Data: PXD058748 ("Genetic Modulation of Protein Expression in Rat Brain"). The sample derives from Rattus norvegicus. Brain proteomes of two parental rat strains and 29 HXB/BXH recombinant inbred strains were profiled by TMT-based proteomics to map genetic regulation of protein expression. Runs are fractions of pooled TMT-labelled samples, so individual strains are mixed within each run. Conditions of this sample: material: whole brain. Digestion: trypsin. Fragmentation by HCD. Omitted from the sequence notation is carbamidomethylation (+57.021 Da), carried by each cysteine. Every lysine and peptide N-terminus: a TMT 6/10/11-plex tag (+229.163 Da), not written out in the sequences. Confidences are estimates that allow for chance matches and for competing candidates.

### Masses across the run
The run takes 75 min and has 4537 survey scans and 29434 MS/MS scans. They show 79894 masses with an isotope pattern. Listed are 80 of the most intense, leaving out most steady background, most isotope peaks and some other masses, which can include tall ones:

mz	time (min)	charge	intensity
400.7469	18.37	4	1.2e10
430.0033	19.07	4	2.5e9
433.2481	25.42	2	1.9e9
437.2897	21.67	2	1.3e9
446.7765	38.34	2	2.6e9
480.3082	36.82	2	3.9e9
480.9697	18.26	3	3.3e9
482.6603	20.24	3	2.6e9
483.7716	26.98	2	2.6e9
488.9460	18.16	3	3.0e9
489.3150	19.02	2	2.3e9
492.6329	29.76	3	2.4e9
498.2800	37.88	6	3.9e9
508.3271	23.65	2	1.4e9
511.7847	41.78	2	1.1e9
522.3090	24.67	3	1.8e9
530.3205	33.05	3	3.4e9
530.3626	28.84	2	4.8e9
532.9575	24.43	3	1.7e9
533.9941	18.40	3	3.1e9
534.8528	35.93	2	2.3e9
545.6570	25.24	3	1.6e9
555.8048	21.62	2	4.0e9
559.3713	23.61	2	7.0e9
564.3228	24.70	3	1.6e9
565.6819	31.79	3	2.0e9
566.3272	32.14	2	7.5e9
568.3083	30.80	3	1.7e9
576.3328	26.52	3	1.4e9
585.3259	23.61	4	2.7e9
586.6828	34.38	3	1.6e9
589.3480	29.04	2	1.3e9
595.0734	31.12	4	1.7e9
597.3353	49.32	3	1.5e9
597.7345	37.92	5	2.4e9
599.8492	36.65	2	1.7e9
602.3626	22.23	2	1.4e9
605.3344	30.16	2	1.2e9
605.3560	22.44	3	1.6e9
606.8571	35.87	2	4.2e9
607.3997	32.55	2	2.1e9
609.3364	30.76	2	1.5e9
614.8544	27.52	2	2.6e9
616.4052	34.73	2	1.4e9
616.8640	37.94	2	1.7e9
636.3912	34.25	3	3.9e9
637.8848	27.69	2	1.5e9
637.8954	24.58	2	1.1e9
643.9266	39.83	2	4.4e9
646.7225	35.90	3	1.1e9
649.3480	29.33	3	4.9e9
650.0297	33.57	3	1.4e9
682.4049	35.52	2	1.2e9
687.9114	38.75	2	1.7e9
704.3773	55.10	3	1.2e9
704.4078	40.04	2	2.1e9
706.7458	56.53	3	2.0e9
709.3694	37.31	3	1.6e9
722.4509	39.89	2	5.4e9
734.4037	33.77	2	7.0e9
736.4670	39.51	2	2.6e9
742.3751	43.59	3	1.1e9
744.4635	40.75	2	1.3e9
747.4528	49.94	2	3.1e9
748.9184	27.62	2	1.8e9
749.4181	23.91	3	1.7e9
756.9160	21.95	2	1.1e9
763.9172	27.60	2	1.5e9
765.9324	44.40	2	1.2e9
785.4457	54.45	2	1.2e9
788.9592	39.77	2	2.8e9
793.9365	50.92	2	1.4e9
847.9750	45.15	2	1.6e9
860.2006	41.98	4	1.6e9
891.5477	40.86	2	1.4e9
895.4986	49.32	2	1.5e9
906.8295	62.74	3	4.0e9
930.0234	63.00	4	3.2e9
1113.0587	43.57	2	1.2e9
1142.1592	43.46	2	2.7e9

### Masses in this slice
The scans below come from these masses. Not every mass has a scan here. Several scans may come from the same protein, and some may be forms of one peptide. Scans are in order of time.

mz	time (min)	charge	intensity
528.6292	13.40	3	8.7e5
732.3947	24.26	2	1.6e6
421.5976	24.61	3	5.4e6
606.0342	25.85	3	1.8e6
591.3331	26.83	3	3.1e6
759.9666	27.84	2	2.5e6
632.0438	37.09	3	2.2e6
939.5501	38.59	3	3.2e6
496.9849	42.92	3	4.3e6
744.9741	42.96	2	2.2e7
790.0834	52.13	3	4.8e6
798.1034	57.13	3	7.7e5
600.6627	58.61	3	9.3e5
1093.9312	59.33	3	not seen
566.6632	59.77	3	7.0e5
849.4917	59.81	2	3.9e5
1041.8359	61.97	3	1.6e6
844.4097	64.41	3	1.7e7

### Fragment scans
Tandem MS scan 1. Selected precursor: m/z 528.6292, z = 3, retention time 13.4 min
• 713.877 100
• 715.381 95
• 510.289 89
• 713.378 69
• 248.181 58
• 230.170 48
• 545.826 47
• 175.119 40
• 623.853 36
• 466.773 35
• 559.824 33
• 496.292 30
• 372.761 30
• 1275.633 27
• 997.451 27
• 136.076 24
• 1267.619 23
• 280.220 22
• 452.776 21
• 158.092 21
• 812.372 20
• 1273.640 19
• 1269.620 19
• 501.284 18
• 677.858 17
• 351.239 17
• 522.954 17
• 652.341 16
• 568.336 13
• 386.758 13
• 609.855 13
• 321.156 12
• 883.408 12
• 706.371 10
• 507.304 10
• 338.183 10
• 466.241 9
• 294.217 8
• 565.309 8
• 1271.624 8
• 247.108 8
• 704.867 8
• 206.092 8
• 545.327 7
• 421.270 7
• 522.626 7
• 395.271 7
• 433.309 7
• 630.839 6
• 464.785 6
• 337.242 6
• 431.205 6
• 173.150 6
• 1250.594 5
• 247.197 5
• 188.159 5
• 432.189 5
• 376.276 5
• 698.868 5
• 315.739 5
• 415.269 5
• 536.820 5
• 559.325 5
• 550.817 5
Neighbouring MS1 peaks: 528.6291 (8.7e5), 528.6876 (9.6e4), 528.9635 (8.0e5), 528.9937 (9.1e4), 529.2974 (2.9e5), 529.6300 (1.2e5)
Interpreted peaks:
m/z 175.119: y(1) +R
m/z 338.183: y(2) +Y
m/z 466.241: y(3) +Q
m/z 565.309: y(4) +V
m/z 652.341: y(5) +S
m/z 812.372: y(6) +C
m/z 883.408: y(7) +A
m/z 997.451: y(8) +N
m/z 294.217: b(1)++ +K
m/z 351.239: b(2)++ +N
m/z 386.758: b(3)++ +A
m/z 466.773: b(4)++ +C
m/z 510.289: b(5)++ +S
m/z 559.824: b(6)++ +V
m/z 623.853: b(7)++ +Q
m/z 158.092: y(1)-NH3
m/z 321.156: y(2)-NH3
m/z 501.284: b(5)-H2O++
m/z 550.817: b(6)-H2O++
m/z 522.626: precursor-H2O+++
m/z 522.954: precursor-NH3+++
m/z 136.076: immonium Y
m/z 230.170: whole tag
Candidates:
#1 KNACSVQYR 0.99

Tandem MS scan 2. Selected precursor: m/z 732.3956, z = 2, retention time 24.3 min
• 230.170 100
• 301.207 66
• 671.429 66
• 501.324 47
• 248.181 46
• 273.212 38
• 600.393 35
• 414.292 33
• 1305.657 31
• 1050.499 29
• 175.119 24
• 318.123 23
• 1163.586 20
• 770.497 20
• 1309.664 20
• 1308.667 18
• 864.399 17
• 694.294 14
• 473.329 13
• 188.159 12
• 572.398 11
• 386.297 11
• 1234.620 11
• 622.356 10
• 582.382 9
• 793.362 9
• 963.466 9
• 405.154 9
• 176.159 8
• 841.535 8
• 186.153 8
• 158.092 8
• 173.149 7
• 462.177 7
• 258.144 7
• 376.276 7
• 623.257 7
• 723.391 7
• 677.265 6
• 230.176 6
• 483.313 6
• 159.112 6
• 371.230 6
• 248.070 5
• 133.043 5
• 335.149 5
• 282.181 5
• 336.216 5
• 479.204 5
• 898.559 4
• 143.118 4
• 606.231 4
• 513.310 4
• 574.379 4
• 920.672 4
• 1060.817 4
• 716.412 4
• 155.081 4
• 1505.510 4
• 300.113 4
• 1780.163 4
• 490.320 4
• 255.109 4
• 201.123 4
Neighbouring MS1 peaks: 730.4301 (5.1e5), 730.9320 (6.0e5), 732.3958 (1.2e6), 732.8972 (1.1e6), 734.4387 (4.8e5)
Interpreted peaks:
m/z 175.119: y(1) +R
m/z 335.149: y(2) +C
m/z 479.204: y(4) +GS
m/z 623.257: y(6) +GS
m/z 694.294: y(7) +A
m/z 793.362: y(8) +V
m/z 864.399: y(9) +A
m/z 963.466: y(10) +V
m/z 1050.499: y(11) +S
m/z 1163.586: y(12) +L
m/z 301.207: b(1) +A
m/z 414.292: b(2) +L
m/z 501.324: b(3) +S
m/z 600.393: b(4) +V
m/z 671.429: b(5) +A
m/z 770.497: b(6) +V
m/z 841.535: b(7) +A
m/z 898.559: b(8) +G
m/z 158.092: y(1)-NH3
m/z 318.123: y(2)-NH3
m/z 405.154: y(3)-NH3
m/z 462.177: y(4)-NH3
m/z 606.231: y(6)-NH3
m/z 677.265: y(7)-NH3
m/z 483.313: b(3)-H2O
m/z 582.382: b(4)-H2O
m/z 273.212: a(1)
m/z 386.297: a(2)
m/z 473.329: a(3)
m/z 572.398: a(4)
m/z 723.391: precursor-H2O++
m/z 201.123: internal-LS
m/z 248.070: internal-SC
m/z 258.144: internal-SVA
m/z 371.230: internal-LSVA
m/z 133.043: immonium C(cam)
m/z 230.170: whole tag
Candidates:
#1 ALSVAVAGSGSCR 0.99

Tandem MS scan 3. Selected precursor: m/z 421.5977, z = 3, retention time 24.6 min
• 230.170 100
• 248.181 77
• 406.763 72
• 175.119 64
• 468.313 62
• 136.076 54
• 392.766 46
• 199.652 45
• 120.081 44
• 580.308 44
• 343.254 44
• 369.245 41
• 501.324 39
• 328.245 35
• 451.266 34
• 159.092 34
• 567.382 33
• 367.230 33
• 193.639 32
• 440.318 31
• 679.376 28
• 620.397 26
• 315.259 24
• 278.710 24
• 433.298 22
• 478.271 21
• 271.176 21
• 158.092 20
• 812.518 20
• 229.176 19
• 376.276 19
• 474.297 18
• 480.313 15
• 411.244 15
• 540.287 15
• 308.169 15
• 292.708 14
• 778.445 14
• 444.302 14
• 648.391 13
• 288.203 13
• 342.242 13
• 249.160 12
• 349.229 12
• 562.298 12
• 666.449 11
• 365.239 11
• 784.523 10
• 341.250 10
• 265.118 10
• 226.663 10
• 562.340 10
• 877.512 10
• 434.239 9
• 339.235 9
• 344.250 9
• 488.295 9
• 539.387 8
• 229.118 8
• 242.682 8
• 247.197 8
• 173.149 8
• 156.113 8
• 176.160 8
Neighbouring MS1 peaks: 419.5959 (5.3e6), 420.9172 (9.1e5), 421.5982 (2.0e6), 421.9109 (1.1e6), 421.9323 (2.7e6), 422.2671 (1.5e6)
Interpreted peaks:
m/z 175.119: y(1) +R
m/z 288.203: y(2) +L
m/z 451.266: y(3) +Y
m/z 580.308: y(4) +E
m/z 679.376: y(5) +V
m/z 778.445: y(6) +V
m/z 877.512: y(7) +V
m/z 193.639: b(1)++ +R
m/z 292.708: b(3)++ +VV
m/z 342.242: b(4)++ +V
m/z 812.518: b(5) +E
m/z 406.763: b(5)++
m/z 488.295: b(6)++ +Y
m/z 158.092: y(1)-NH3
m/z 271.176: y(2)-NH3
m/z 434.239: y(3)-NH3
m/z 562.298: y(4)-H2O
m/z 468.313: b(2)-NH3
m/z 567.382: b(3)-NH3
m/z 666.449: b(4)-NH3
m/z 784.523: a(5)
m/z 136.076: immonium Y
m/z 230.170: whole tag
Candidates:
#1 RVVVEYLR 0.99

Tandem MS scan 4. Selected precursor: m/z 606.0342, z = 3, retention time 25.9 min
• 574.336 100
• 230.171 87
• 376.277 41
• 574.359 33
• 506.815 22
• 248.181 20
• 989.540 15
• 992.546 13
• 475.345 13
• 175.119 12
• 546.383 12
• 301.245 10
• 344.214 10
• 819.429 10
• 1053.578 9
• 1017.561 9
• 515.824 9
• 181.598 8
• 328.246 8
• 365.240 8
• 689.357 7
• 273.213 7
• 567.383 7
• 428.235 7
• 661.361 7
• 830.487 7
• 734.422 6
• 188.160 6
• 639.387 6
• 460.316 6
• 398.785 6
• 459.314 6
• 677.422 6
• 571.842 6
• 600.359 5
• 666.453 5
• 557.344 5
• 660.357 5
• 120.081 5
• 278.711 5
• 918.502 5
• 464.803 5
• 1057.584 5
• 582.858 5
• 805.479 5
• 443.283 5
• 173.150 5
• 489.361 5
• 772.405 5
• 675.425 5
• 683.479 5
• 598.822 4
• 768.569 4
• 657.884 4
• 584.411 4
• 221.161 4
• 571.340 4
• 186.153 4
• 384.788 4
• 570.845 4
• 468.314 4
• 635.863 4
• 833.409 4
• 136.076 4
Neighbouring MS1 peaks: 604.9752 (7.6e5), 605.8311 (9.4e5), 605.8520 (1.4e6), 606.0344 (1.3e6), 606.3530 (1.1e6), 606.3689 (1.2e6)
Interpreted peaks:
m/z 376.277: y(1) +K
m/z 475.345: y(2) +V
m/z 546.383: y(3) +A
m/z 675.425: y(4) +E
m/z 584.411: b(3) +RVV
m/z 683.479: b(4) +V
m/z 398.785: b(5)++ +L
m/z 571.340: b(8)++ +CGQ
m/z 635.863: b(9)++ +E
m/z 468.314: b(2)-NH3
m/z 567.383: b(3)-NH3
m/z 666.453: b(4)-NH3
m/z 600.359: precursor-NH3+++
m/z 230.171: whole tag
m/z 571.842: b(8)++ iso1
Candidates:
#1 RVVVLCGQEAVK 0.99

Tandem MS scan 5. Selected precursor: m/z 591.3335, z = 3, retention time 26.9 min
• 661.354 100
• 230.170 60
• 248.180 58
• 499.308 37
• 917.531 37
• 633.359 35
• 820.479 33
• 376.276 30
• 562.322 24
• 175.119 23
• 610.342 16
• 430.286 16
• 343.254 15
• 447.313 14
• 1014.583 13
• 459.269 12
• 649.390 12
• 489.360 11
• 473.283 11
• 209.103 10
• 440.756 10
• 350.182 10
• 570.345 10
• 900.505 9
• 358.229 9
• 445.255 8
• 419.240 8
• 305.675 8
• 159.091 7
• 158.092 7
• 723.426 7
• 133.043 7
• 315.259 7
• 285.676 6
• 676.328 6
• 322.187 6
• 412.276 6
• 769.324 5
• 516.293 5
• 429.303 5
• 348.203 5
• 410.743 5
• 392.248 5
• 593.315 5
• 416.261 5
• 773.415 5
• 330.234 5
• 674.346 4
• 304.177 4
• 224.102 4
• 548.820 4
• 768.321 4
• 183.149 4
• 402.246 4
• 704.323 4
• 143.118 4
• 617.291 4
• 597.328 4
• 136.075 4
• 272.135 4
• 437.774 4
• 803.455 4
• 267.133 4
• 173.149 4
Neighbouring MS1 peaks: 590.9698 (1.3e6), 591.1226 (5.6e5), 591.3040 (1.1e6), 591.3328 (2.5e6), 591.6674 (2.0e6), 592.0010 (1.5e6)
Interpreted peaks:
m/z 175.119: y(1) +R
m/z 402.246: y(3) +IN
m/z 473.283: y(4) +A
m/z 610.342: y(5) +H
m/z 305.675: y(5)++
m/z 723.426: y(6) +I
m/z 820.479: y(7) +P
m/z 410.743: y(7)++
m/z 917.531: y(8) +P
m/z 459.269: y(8)++
m/z 1014.583: y(9) +P
m/z 343.254: b(1) +L
m/z 430.286: b(2) +S
m/z 661.354: b(4) +CA
m/z 158.092: y(1)-NH3
m/z 272.135: y(2)-NH3
m/z 593.315: y(5)-NH3
m/z 803.455: y(7)-NH3
m/z 900.505: y(8)-NH3
m/z 412.276: b(2)-H2O
m/z 315.259: a(1)
m/z 562.322: a(3)
m/z 633.359: a(4)
m/z 209.103: internal-HA
m/z 322.187: internal-IHA
m/z 348.203: internal-PIH
m/z 419.240: internal-PIHA
m/z 445.255: internal-PPIH
m/z 516.293: internal-PPIHA
m/z 133.043: immonium C(cam)
m/z 230.170: whole tag
Candidates:
#1 LSCAPPPPIHAINR 0.99

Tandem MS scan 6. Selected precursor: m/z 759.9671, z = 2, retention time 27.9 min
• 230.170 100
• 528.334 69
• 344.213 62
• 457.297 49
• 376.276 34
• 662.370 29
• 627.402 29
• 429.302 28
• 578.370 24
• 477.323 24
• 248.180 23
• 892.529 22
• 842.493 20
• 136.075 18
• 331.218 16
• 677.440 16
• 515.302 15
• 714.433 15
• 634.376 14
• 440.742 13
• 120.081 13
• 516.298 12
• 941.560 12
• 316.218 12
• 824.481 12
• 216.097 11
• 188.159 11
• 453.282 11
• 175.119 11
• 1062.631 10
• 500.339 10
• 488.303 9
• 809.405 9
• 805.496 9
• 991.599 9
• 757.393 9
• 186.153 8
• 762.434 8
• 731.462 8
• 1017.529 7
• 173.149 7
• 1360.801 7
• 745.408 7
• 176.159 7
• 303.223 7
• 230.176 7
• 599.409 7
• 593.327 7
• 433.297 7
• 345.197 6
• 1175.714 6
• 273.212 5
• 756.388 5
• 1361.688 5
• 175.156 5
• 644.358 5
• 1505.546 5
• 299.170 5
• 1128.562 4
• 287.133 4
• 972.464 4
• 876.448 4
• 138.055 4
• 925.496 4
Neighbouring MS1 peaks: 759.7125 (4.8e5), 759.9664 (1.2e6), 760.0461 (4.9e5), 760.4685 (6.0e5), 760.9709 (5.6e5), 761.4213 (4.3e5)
Interpreted peaks:
m/z 376.276: y(1) +K
m/z 477.323: y(2) +T
m/z 578.370: y(3) +T
m/z 677.440: y(4) +V
m/z 805.496: y(5) +Q
m/z 892.529: y(6) +S
m/z 991.599: y(7) +V
m/z 1062.631: y(8) +A
m/z 1175.714: y(9) +L
m/z 344.213: b(1) +N
m/z 457.297: b(2) +L
m/z 528.334: b(3) +A
m/z 627.402: b(4) +V
m/z 714.433: b(5) +S
m/z 842.493: b(6) +Q
m/z 941.560: b(7) +V
m/z 824.481: b(6)-H2O
m/z 316.218: a(1)
m/z 429.302: a(2)
m/z 500.339: a(3)
m/z 599.409: a(4)
m/z 216.097: internal-SQ
m/z 230.170: whole tag
Candidates:
#1 NLAVSQVTTK 0.99

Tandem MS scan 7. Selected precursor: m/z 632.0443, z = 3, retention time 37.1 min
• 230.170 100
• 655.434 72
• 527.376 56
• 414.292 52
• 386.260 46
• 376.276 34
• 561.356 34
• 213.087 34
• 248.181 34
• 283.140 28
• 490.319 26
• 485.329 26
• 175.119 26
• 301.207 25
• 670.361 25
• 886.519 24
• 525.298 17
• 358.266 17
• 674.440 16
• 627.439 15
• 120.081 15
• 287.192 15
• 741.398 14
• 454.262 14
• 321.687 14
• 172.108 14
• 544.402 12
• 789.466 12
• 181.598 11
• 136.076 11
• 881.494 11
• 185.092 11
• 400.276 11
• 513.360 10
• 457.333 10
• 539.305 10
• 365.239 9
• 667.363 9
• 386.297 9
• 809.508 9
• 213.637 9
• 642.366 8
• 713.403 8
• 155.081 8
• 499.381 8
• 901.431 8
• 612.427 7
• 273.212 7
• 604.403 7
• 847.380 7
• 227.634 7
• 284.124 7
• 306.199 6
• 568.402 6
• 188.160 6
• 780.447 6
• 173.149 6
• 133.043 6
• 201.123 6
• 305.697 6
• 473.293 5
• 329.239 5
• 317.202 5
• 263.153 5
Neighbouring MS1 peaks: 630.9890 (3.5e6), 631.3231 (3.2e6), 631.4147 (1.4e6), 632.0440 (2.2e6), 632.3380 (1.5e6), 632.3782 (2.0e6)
Interpreted peaks:
m/z 376.276: y(1) +K
m/z 490.319: y(2) +N
m/z 561.356: y(3) +A
m/z 674.440: y(4) +I
m/z 789.466: y(5) +D
m/z 886.519: y(6) +P
m/z 301.207: b(1) +A
m/z 414.292: b(2) +L
m/z 527.376: b(3) +L
m/z 655.434: b(4) +Q
m/z 809.508: b(6) +PG
m/z 358.266: y(1)-H2O
m/z 473.293: y(2)-NH3
m/z 273.212: a(1)
m/z 386.297: a(2)
m/z 499.381: a(3)
m/z 627.439: a(4)
m/z 283.140: internal-QPG
m/z 284.124: internal-APD
m/z 230.170: whole tag
Candidates:
#1 ALLQPGQAPDIANK 0.99

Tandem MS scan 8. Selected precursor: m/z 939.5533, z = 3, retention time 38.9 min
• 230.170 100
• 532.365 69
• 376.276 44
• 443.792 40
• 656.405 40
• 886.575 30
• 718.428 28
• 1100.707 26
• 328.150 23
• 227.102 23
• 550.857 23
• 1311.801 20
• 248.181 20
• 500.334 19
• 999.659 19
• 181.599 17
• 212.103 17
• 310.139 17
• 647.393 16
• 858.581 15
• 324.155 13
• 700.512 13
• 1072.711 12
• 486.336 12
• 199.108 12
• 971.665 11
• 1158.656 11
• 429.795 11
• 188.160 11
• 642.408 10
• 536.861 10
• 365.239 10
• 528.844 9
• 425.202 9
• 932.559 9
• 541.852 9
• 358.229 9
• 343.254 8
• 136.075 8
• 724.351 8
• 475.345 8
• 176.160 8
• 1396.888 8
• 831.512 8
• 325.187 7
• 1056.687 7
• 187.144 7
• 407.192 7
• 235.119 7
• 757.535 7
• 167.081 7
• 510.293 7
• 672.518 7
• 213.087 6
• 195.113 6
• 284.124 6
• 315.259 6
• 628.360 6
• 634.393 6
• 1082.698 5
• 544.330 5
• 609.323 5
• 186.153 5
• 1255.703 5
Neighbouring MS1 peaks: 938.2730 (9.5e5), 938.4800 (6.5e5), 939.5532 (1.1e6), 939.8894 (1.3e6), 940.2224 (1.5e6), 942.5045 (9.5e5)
Interpreted peaks:
m/z 376.276: y(1) +K
m/z 475.345: y(2) +V
m/z 532.365: y(3) +G
m/z 647.393: y(4) +D
m/z 718.428: y(5) +A
m/z 831.512: y(6) +I
m/z 932.559: y(7) +T
m/z 1158.656: y(9) +PE
m/z 1255.703: y(10) +P
m/z 628.360: y(10)++
m/z 343.254: b(1) +L
m/z 700.512: b(2) +K
m/z 757.535: b(3) +G
m/z 886.575: b(4) +E
m/z 443.792: b(4)++
m/z 999.659: b(5) +L
m/z 500.334: b(5)++
m/z 1100.707: b(6) +T
m/z 550.857: b(6)++
m/z 1311.801: b(8) +PN
m/z 656.405: b(8)++
m/z 1082.698: b(6)-H2O
m/z 541.852: b(6)-H2O++
m/z 315.259: a(1)
m/z 672.518: a(2)
m/z 858.581: a(4)
m/z 971.665: a(5)
m/z 1072.711: a(6)
m/z 195.113: internal-PP
m/z 199.108: internal-TP
m/z 212.103: internal-PN
m/z 227.102: internal-PE
m/z 235.119: internal-HP
m/z 310.139: internal-PET-H2O
m/z 324.155: internal-PPE
m/z 325.187: internal-PNL
m/z 328.150: internal-PET
m/z 425.202: internal-PPET
m/z 544.330: internal-KGE
m/z 609.323: internal-PPETIA
m/z 230.170: whole tag
Candidates:
#1 LKGELTPNLHPPETIADGVK 0.99

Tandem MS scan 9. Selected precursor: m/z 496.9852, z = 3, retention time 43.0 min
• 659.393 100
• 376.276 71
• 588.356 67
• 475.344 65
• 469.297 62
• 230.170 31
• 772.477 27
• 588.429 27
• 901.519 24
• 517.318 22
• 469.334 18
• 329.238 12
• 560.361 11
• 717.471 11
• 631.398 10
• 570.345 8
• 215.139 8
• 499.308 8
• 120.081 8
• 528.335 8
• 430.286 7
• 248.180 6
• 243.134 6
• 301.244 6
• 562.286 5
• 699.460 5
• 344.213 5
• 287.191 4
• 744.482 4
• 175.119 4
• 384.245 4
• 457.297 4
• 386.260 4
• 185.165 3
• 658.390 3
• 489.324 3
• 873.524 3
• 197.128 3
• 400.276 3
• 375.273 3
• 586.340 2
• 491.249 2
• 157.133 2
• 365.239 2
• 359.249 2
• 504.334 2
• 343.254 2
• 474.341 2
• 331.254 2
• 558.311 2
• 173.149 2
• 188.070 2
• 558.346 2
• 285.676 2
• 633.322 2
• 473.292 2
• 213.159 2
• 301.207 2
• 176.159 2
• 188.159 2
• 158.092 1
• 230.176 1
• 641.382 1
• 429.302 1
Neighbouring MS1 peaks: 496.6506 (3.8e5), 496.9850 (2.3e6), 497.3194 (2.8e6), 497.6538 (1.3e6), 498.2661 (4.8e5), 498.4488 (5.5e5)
Interpreted peaks:
m/z 376.276: y(1) +K
m/z 475.344: y(2) +V
m/z 588.429: y(3) +L
m/z 717.471: y(4) +E
m/z 329.238: b(1) +V
m/z 430.286: b(2) +T
m/z 517.318: b(3) +S
m/z 588.356: b(4) +A
m/z 659.393: b(5) +A
m/z 772.477: b(6) +L
m/z 901.519: b(7) +E
m/z 359.249: y(1)-NH3
m/z 699.460: y(4)-H2O
m/z 499.308: b(3)-H2O
m/z 570.345: b(4)-H2O
m/z 641.382: b(5)-H2O
m/z 301.244: a(1)
m/z 489.324: a(3)
m/z 560.361: a(4)
m/z 631.398: a(5)
m/z 744.482: a(6)
m/z 873.524: a(7)
m/z 185.165: internal-LV-CO
m/z 213.159: internal-LV
m/z 215.139: internal-LE-CO
m/z 243.134: internal-LE
m/z 230.170: whole tag
Candidates:
#1 VTSAALELVK 0.99

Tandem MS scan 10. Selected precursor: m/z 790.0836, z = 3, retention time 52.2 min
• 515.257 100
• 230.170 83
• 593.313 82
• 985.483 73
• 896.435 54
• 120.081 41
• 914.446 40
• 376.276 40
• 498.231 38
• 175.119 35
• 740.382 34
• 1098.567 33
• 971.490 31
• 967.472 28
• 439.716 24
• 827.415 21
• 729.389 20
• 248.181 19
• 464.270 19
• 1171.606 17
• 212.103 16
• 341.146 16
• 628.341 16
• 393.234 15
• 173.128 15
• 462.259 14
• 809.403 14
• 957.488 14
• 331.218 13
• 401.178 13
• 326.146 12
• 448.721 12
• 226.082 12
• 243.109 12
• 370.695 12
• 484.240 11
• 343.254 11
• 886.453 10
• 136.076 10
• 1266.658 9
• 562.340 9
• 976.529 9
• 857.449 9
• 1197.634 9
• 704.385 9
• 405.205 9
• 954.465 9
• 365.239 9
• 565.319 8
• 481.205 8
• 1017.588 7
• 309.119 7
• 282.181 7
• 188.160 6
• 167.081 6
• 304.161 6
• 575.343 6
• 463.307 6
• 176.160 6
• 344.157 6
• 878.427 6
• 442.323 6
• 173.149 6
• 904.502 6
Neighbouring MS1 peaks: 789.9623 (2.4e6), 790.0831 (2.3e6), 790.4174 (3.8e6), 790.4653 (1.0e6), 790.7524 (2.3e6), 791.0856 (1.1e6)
Interpreted peaks:
m/z 175.119: y(1) +R
m/z 304.161: y(2) +E
m/z 515.257: y(4) +PN
m/z 628.341: y(5) +I
m/z 729.389: y(6) +T
m/z 857.449: y(7) +Q
m/z 971.490: y(8) +N
m/z 1171.606: y(10) +SI
m/z 393.234: b(1) +Y
m/z 464.270: b(2) +A
m/z 593.313: b(3) +E
m/z 740.382: b(4) +F
m/z 827.415: b(5) +S
m/z 914.446: b(6) +S
m/z 985.483: b(7) +A
m/z 1098.567: b(8) +L
m/z 1197.634: b(9) +V
m/z 401.178: y(3)-NH3
m/z 498.231: y(4)-NH3
m/z 954.465: y(8)-NH3
m/z 809.403: b(5)-H2O
m/z 896.435: b(6)-H2O
m/z 967.472: b(7)-H2O
m/z 1266.658: b(10)-H2O
m/z 365.239: a(1)
m/z 565.319: a(3)
m/z 886.453: a(6)
m/z 957.488: a(7)
m/z 212.103: internal-PN
m/z 243.109: internal-NQ
m/z 326.146: internal-NQT-H2O
m/z 341.146: internal-PNE
m/z 344.157: internal-NQT
m/z 120.081: immonium F
m/z 136.076: immonium Y
m/z 230.170: whole tag
Candidates:
#1 YAEFSSALVSINQTIPNER 0.99
Probable second peptide in the scan: TMLESLIADK (2+), giving y(1) 376.276, b(2) 462.259, y(3) 562.340, b(3) 575.343, b(4) 704.385, b(6) 904.502, b(7) 1017.588

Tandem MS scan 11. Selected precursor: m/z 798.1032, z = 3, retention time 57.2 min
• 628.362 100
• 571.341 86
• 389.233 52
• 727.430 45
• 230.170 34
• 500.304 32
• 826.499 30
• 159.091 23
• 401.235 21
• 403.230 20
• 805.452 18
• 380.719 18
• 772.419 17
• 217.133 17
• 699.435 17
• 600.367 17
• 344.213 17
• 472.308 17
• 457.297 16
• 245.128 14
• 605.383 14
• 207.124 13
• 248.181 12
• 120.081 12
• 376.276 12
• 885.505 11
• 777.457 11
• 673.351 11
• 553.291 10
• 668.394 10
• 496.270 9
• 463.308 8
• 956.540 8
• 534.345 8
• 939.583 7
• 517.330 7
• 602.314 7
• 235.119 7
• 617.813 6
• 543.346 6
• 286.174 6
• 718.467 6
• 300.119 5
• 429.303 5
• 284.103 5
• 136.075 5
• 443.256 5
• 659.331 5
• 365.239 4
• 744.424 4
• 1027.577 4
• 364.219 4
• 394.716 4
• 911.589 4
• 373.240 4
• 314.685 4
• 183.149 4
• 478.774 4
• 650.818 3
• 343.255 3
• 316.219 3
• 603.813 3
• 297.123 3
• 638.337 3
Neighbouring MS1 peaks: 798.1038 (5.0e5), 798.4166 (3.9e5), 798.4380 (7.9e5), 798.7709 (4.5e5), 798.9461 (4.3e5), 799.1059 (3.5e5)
Interpreted peaks:
m/z 376.276: y(1) +K
m/z 463.308: y(2) +S
m/z 534.345: y(3) +A
m/z 605.383: y(4) +A
m/z 718.467: y(5) +L
m/z 602.314: b(3) +WAD
m/z 673.351: b(4) +A
m/z 772.419: b(5) +V
m/z 885.505: b(6) +I
m/z 956.540: b(7) +A
m/z 1027.577: b(8) +A
m/z 744.424: a(5)
m/z 159.091: immonium W
m/z 230.170: whole tag
Candidates:
#1 WADAVIAAGGDGTM(ox)LLAASK 0.90

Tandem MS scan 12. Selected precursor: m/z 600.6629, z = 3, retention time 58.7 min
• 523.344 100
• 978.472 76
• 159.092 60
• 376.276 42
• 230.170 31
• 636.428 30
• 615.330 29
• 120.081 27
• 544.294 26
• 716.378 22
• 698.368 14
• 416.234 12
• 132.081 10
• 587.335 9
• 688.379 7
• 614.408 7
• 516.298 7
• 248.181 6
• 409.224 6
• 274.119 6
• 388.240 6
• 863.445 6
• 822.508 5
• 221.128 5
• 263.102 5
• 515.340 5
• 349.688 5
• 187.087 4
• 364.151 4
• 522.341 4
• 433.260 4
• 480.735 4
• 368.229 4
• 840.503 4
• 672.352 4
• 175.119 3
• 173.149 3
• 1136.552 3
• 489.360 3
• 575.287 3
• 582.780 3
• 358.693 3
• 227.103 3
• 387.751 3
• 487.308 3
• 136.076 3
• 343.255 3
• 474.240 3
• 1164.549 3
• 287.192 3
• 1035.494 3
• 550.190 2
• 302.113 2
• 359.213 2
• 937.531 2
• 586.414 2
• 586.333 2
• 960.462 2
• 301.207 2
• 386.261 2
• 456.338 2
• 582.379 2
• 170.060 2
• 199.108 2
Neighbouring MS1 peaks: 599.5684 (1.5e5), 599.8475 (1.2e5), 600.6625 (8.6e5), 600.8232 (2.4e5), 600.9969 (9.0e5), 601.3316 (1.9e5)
Interpreted peaks:
m/z 376.276: y(1) +K
m/z 523.344: y(2) +F
m/z 636.428: y(3) +L
m/z 822.508: y(4) +W
m/z 937.531: y(5) +D
m/z 287.192: b(1) +G
m/z 416.234: b(2) +E
m/z 544.294: b(3) +Q
m/z 615.330: b(4) +A
m/z 716.378: b(5) +T
m/z 863.445: b(6) +F
m/z 978.472: b(7) +D
m/z 1164.549: b(8) +W
m/z 698.368: b(5)-H2O
m/z 960.462: b(7)-H2O
m/z 388.240: a(2)
m/z 516.298: a(3)
m/z 587.335: a(4)
m/z 688.379: a(5)
m/z 1136.552: a(8)
m/z 263.102: internal-FD
m/z 274.119: internal-DW-CO
m/z 302.113: internal-DW
m/z 364.151: internal-TFD
m/z 120.081: immonium F
m/z 159.092: immonium W
m/z 230.170: whole tag
Candidates:
#1 GEQATFDWLFK 0.99

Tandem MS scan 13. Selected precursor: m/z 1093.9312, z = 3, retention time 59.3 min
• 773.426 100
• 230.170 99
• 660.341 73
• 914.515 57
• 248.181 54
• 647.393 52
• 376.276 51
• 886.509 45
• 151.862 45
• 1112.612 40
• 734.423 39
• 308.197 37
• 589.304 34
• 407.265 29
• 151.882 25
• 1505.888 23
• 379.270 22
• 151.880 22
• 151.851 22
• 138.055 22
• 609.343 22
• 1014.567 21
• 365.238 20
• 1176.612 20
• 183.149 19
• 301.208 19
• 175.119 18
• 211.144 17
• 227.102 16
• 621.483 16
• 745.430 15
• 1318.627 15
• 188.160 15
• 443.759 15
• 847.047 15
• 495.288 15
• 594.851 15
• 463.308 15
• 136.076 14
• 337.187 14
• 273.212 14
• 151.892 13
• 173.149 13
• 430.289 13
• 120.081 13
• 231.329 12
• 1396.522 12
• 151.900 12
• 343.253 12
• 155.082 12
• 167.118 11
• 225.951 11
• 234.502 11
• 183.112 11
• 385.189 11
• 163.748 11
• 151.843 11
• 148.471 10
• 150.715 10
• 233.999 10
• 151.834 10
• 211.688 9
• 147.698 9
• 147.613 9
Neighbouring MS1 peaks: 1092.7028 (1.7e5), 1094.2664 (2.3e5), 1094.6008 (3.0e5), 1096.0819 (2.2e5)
Interpreted peaks:
m/z 376.276: y(1) +K
m/z 463.308: y(2) +S
m/z 647.393: y(4) +PS
m/z 734.423: y(5) +S
m/z 1176.612: y(9)
m/z 589.304: b(3) +ETE
m/z 660.341: b(4) +A
m/z 773.426: b(5) +L
m/z 886.509: b(6) +L
m/z 1014.567: b(7) +Q
m/z 914.515: y(7)-CH4SO
m/z 1112.612: y(9)-CH4SO
m/z 745.430: a(5)
m/z 308.197: internal-PPL
m/z 407.265: internal-PPLV
m/z 230.170: whole tag
Candidates:
#1 ETEALLQSIGISPEPPLVPTPM(ox)SPSSK 0.90

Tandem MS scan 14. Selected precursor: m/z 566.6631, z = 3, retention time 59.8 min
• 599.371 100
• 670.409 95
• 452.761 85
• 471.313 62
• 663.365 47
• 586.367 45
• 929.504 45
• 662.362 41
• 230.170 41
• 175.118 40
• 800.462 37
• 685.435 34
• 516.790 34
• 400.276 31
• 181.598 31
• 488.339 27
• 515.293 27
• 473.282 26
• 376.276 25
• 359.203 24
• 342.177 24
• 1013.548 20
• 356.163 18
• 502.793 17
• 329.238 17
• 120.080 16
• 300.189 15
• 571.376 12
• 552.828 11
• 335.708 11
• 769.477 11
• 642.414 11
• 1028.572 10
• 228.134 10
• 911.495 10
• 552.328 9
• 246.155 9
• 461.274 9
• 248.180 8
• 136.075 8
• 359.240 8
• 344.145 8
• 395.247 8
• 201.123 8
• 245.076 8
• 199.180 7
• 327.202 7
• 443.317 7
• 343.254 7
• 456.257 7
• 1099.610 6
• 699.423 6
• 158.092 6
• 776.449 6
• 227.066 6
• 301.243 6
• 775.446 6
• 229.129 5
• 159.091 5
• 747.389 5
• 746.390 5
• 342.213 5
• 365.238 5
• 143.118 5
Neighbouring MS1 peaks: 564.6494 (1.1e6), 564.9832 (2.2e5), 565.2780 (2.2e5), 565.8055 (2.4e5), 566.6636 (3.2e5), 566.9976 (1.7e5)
Interpreted peaks:
m/z 175.118: y(1) +R
m/z 246.155: y(2) +A
m/z 359.240: y(3) +I
m/z 473.282: y(4) +N
m/z 586.367: y(5) +L
m/z 685.435: y(6) +V
m/z 800.462: y(7) +D
m/z 929.504: y(8) +E
m/z 1028.572: y(9) +V
m/z 1099.610: y(10) +A
m/z 329.238: b(1) +V
m/z 400.276: b(2) +A
m/z 471.313: b(3) +A
m/z 599.371: b(4) +Q
m/z 670.409: b(5) +A
m/z 769.477: b(6) +V
m/z 1013.548: b(8) +ED
m/z 158.092: y(1)-NH3
m/z 229.129: y(2)-NH3
m/z 342.213: y(3)-NH3
m/z 456.257: y(4)-NH3
m/z 911.495: y(8)-H2O
m/z 301.243: a(1)
m/z 443.317: a(3)
m/z 571.376: a(4)
m/z 642.414: a(5)
m/z 227.066: internal-ED-H2O
m/z 228.134: internal-LN
m/z 245.076: internal-ED
m/z 327.202: internal-VLN
m/z 342.177: internal-AAQA
m/z 344.145: internal-VED
m/z 230.170: whole tag
Candidates:
#1 VAAQAVEDVLNIAR 0.99

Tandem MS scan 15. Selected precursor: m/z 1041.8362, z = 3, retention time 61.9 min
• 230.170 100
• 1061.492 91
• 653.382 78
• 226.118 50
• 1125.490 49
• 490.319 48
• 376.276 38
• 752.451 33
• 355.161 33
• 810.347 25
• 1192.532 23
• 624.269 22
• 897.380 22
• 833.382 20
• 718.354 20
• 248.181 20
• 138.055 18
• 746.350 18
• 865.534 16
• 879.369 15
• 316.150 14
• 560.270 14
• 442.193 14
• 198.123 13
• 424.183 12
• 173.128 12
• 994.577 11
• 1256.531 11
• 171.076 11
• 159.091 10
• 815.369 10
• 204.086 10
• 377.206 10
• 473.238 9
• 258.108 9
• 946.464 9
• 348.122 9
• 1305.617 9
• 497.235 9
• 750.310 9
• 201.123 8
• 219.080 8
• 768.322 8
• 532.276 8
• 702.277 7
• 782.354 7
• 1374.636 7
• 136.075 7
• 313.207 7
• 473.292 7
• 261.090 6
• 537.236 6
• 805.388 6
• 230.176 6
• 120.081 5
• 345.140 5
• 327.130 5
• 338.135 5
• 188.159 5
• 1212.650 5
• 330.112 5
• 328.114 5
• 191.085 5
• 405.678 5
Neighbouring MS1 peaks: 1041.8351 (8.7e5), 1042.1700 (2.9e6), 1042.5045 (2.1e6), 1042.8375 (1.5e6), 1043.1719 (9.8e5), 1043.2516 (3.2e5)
Interpreted peaks:
m/z 376.276: y(1) +K
m/z 490.319: y(2) +N
m/z 653.382: y(3) +Y
m/z 752.451: y(4) +V
m/z 865.534: y(5) +L
m/z 994.577: y(6) +E
m/z 1212.650: y(8) +SM
m/z 377.206: b(1) +M(ox)
m/z 537.236: b(2) +C
m/z 624.269: b(3) +S
m/z 810.347: b(4) +W
m/z 897.380: b(5) +S
m/z 1125.490: b(7) +LD
m/z 1256.531: b(8) +M
m/z 473.292: y(2)-NH3
m/z 473.238: b(2)-CH4SO
m/z 560.270: b(3)-CH4SO
m/z 746.350: b(4)-CH4SO
m/z 833.382: b(5)-CH4SO
m/z 879.369: b(5)-H2O
m/z 946.464: b(6)-CH4SO
m/z 1061.492: b(7)-CH4SO
m/z 1192.532: b(8)-CH4SO
m/z 1305.617: b(9)-CH4SO
m/z 782.354: a(4)
m/z 316.150: internal-SLD
m/z 327.130: internal-QES-H2O
m/z 330.112: internal-ESM-H2O
m/z 345.140: internal-QES
m/z 348.122: internal-ESM
m/z 355.161: internal-PQE
m/z 442.193: internal-PQES
m/z 702.277: internal-PQESME
m/z 136.075: immonium Y
m/z 159.091: immonium W
m/z 230.170: whole tag
Candidates:
#1 M(ox)CSWSLDMLSTPQESMELVYNK 0.99

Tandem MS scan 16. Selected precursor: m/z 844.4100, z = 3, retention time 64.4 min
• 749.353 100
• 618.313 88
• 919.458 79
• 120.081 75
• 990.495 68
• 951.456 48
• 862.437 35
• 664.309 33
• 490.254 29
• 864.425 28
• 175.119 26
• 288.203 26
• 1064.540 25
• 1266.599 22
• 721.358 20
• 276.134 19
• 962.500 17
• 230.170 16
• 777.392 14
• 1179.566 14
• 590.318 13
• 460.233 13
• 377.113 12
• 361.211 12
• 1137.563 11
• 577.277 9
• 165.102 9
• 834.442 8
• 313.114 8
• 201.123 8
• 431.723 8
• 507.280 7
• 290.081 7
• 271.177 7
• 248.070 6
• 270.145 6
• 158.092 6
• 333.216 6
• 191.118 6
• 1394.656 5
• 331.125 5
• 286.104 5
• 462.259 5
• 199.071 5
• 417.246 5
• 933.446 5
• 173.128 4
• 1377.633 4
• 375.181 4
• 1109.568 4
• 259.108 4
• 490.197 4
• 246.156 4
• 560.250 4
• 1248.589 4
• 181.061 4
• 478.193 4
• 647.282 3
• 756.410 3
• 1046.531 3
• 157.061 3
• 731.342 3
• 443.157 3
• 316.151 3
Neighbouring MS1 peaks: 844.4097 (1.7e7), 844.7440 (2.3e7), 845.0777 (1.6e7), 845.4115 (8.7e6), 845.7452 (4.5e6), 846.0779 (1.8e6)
Interpreted peaks:
m/z 175.119: y(1) +R
m/z 288.203: y(2) +I
m/z 417.246: y(3) +E
m/z 577.277: y(4) +C
m/z 664.309: y(5) +S
m/z 777.392: y(6) +I
m/z 864.425: y(7) +S
m/z 951.456: y(8) +S
m/z 1064.540: y(9) +L
m/z 1179.566: y(10) +D
m/z 1266.599: y(11) +S
m/z 1394.656: y(12) +Q
m/z 361.211: b(1) +M
m/z 490.254: b(2) +E
m/z 618.313: b(3) +Q
m/z 749.353: b(4) +M
m/z 862.437: b(5) +L
m/z 919.458: b(6) +G
m/z 990.495: b(7) +A
m/z 1137.563: b(8) +F
m/z 158.092: y(1)-NH3
m/z 271.177: y(2)-NH3
m/z 560.250: y(4)-NH3
m/z 647.282: y(5)-NH3
m/z 933.446: y(8)-H2O
m/z 1046.531: y(9)-H2O
m/z 1377.633: y(12)-NH3
m/z 731.342: b(4)-H2O
m/z 1248.589: b(9)-NH3
m/z 333.216: a(1)
m/z 462.259: a(2)
m/z 590.318: a(3)
m/z 721.358: a(4)
m/z 834.442: a(5)
m/z 962.500: a(7)
m/z 1109.568: a(8)
m/z 173.128: internal-LS-CO
m/z 201.123: internal-LS
m/z 248.070: internal-SC
m/z 276.134: internal-FQ
m/z 290.081: internal-CE
m/z 313.114: internal-QSD-H2O
m/z 316.151: internal-SDL
m/z 331.125: internal-QSD
m/z 377.113: internal-SCE
m/z 478.193: internal-FQSD
m/z 490.197: internal-ISCE
m/z 120.081: immonium F
m/z 230.170: whole tag
Candidates:
#1 MEQMLGAFQSDLSSISCEIR 0.99

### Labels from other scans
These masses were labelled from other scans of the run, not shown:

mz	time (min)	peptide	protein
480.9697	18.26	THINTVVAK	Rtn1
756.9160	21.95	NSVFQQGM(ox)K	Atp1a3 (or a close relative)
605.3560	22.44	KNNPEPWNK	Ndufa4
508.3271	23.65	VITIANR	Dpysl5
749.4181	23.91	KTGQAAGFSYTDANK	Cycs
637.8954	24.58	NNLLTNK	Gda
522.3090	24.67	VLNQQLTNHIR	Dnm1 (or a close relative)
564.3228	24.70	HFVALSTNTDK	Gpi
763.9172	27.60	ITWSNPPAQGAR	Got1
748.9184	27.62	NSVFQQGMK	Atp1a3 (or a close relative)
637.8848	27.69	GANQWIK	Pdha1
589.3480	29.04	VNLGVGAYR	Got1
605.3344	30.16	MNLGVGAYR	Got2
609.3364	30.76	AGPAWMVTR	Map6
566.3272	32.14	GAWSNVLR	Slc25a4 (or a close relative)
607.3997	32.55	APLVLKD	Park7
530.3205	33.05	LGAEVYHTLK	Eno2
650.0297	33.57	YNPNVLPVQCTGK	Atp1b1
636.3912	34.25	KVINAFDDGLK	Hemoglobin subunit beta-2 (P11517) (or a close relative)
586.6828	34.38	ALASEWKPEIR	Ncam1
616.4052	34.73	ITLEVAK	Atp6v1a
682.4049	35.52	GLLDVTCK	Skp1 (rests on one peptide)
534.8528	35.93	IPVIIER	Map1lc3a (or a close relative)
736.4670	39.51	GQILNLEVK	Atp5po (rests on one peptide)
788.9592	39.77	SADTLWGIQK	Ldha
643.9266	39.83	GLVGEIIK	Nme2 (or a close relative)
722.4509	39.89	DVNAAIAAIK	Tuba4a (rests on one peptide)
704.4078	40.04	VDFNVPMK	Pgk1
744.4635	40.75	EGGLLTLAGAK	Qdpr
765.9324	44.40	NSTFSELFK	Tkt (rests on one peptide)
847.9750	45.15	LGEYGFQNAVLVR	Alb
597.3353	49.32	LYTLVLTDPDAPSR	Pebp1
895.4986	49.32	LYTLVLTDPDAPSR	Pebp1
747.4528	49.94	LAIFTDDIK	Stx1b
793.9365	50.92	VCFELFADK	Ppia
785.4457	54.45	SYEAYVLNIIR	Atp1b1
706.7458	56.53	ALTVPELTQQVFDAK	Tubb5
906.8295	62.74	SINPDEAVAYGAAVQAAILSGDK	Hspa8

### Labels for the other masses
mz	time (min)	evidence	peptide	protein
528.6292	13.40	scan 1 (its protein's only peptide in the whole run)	KNACSVQYR	Dock4 (rests on one peptide)
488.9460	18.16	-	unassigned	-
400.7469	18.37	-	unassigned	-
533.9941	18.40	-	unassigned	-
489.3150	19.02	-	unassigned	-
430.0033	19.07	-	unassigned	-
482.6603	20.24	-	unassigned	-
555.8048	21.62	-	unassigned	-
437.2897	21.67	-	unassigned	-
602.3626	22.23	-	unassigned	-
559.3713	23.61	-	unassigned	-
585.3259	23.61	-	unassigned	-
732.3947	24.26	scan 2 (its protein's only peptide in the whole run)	ALSVAVAGSGSCR	Dag1 (rests on one peptide)
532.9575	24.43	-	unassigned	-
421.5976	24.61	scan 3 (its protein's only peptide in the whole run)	RVVVEYLR	Exoc3 (rests on one peptide)
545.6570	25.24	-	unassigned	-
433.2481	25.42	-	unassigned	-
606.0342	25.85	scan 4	RVVVLCGQEAVK	Cyp2a3
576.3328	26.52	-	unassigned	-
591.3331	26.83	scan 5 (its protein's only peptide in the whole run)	LSCAPPPPIHAINR	Slc23a2 (rests on one peptide)
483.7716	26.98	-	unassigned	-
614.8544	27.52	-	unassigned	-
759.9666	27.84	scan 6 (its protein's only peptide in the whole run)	NLAVSQVTTK	B4galnt1 (rests on one peptide)
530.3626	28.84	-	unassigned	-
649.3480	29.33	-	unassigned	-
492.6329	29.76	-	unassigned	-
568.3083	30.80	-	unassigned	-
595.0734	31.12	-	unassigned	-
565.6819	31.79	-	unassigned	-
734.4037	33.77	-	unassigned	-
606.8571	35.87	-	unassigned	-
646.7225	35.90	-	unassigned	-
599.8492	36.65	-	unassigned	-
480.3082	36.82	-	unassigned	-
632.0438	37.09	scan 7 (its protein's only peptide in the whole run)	ALLQPGQAPDIANK	Ssh2 (rests on one peptide)
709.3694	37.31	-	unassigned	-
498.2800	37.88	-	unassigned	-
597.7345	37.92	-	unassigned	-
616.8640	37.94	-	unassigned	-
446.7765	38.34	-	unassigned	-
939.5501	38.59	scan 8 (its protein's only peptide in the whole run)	LKGELTPNLHPPETIADGVK	Srr (rests on one peptide)
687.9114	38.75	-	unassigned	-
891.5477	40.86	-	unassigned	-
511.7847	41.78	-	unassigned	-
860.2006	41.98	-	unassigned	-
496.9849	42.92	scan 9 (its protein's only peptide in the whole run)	VTSAALELVK	Pltp (rests on one peptide)
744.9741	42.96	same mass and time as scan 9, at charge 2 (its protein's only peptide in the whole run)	VTSAALELVK	Pltp (rests on one peptide)
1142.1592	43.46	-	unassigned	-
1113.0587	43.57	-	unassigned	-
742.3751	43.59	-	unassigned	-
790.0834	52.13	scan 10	YAEFSSALVSINQTIPNER	Vps52
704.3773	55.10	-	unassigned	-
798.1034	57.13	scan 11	WADAVIAAGGDGTM(ox)LLAASK	Nadk2
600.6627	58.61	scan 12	GEQATFDWLFK	Cyp2a3
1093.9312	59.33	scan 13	ETEALLQSIGISPEPPLVPTPM(ox)SPSSK	Dynein cytoplasmic 1 intermediate chain 1D (A0A173DW41)
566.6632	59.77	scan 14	VAAQAVEDVLNIAR	Nadk2
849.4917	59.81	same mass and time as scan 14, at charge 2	VAAQAVEDVLNIAR	Nadk2
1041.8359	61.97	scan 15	M(ox)CSWSLDMLSTPQESMELVYNK	Dynein cytoplasmic 1 intermediate chain 1D (A0A173DW41)
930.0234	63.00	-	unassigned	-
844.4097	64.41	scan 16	MEQMLGAFQSDLSSISCEIR	Vps52

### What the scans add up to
- Scans 4 and 12: 2 peptides of Cytochrome P450 2A3 (Cyp2a3, P20812). These scans cover residues 77-88 and 102-112 of its 494 residues.
- Scans 10 and 16: 2 peptides of Vacuolar protein sorting-associated protein 52 homolog (Vps52, O55166). These scans cover residues 126-145 and 513-531 of its 723 residues.
- Scans 11 and 14: 2 peptides of NAD kinase 2, mitochondrial (Nadk2, Q1HCL7). These scans cover residues 134-153 and 309-322 of its 425 residues.
- Scans 13 and 15: 2 peptides of Dynein cytoplasmic 1 intermediate chain 1D (A0A173DW41). These scans cover residues 58-84 and 327-348 of its 563 residues.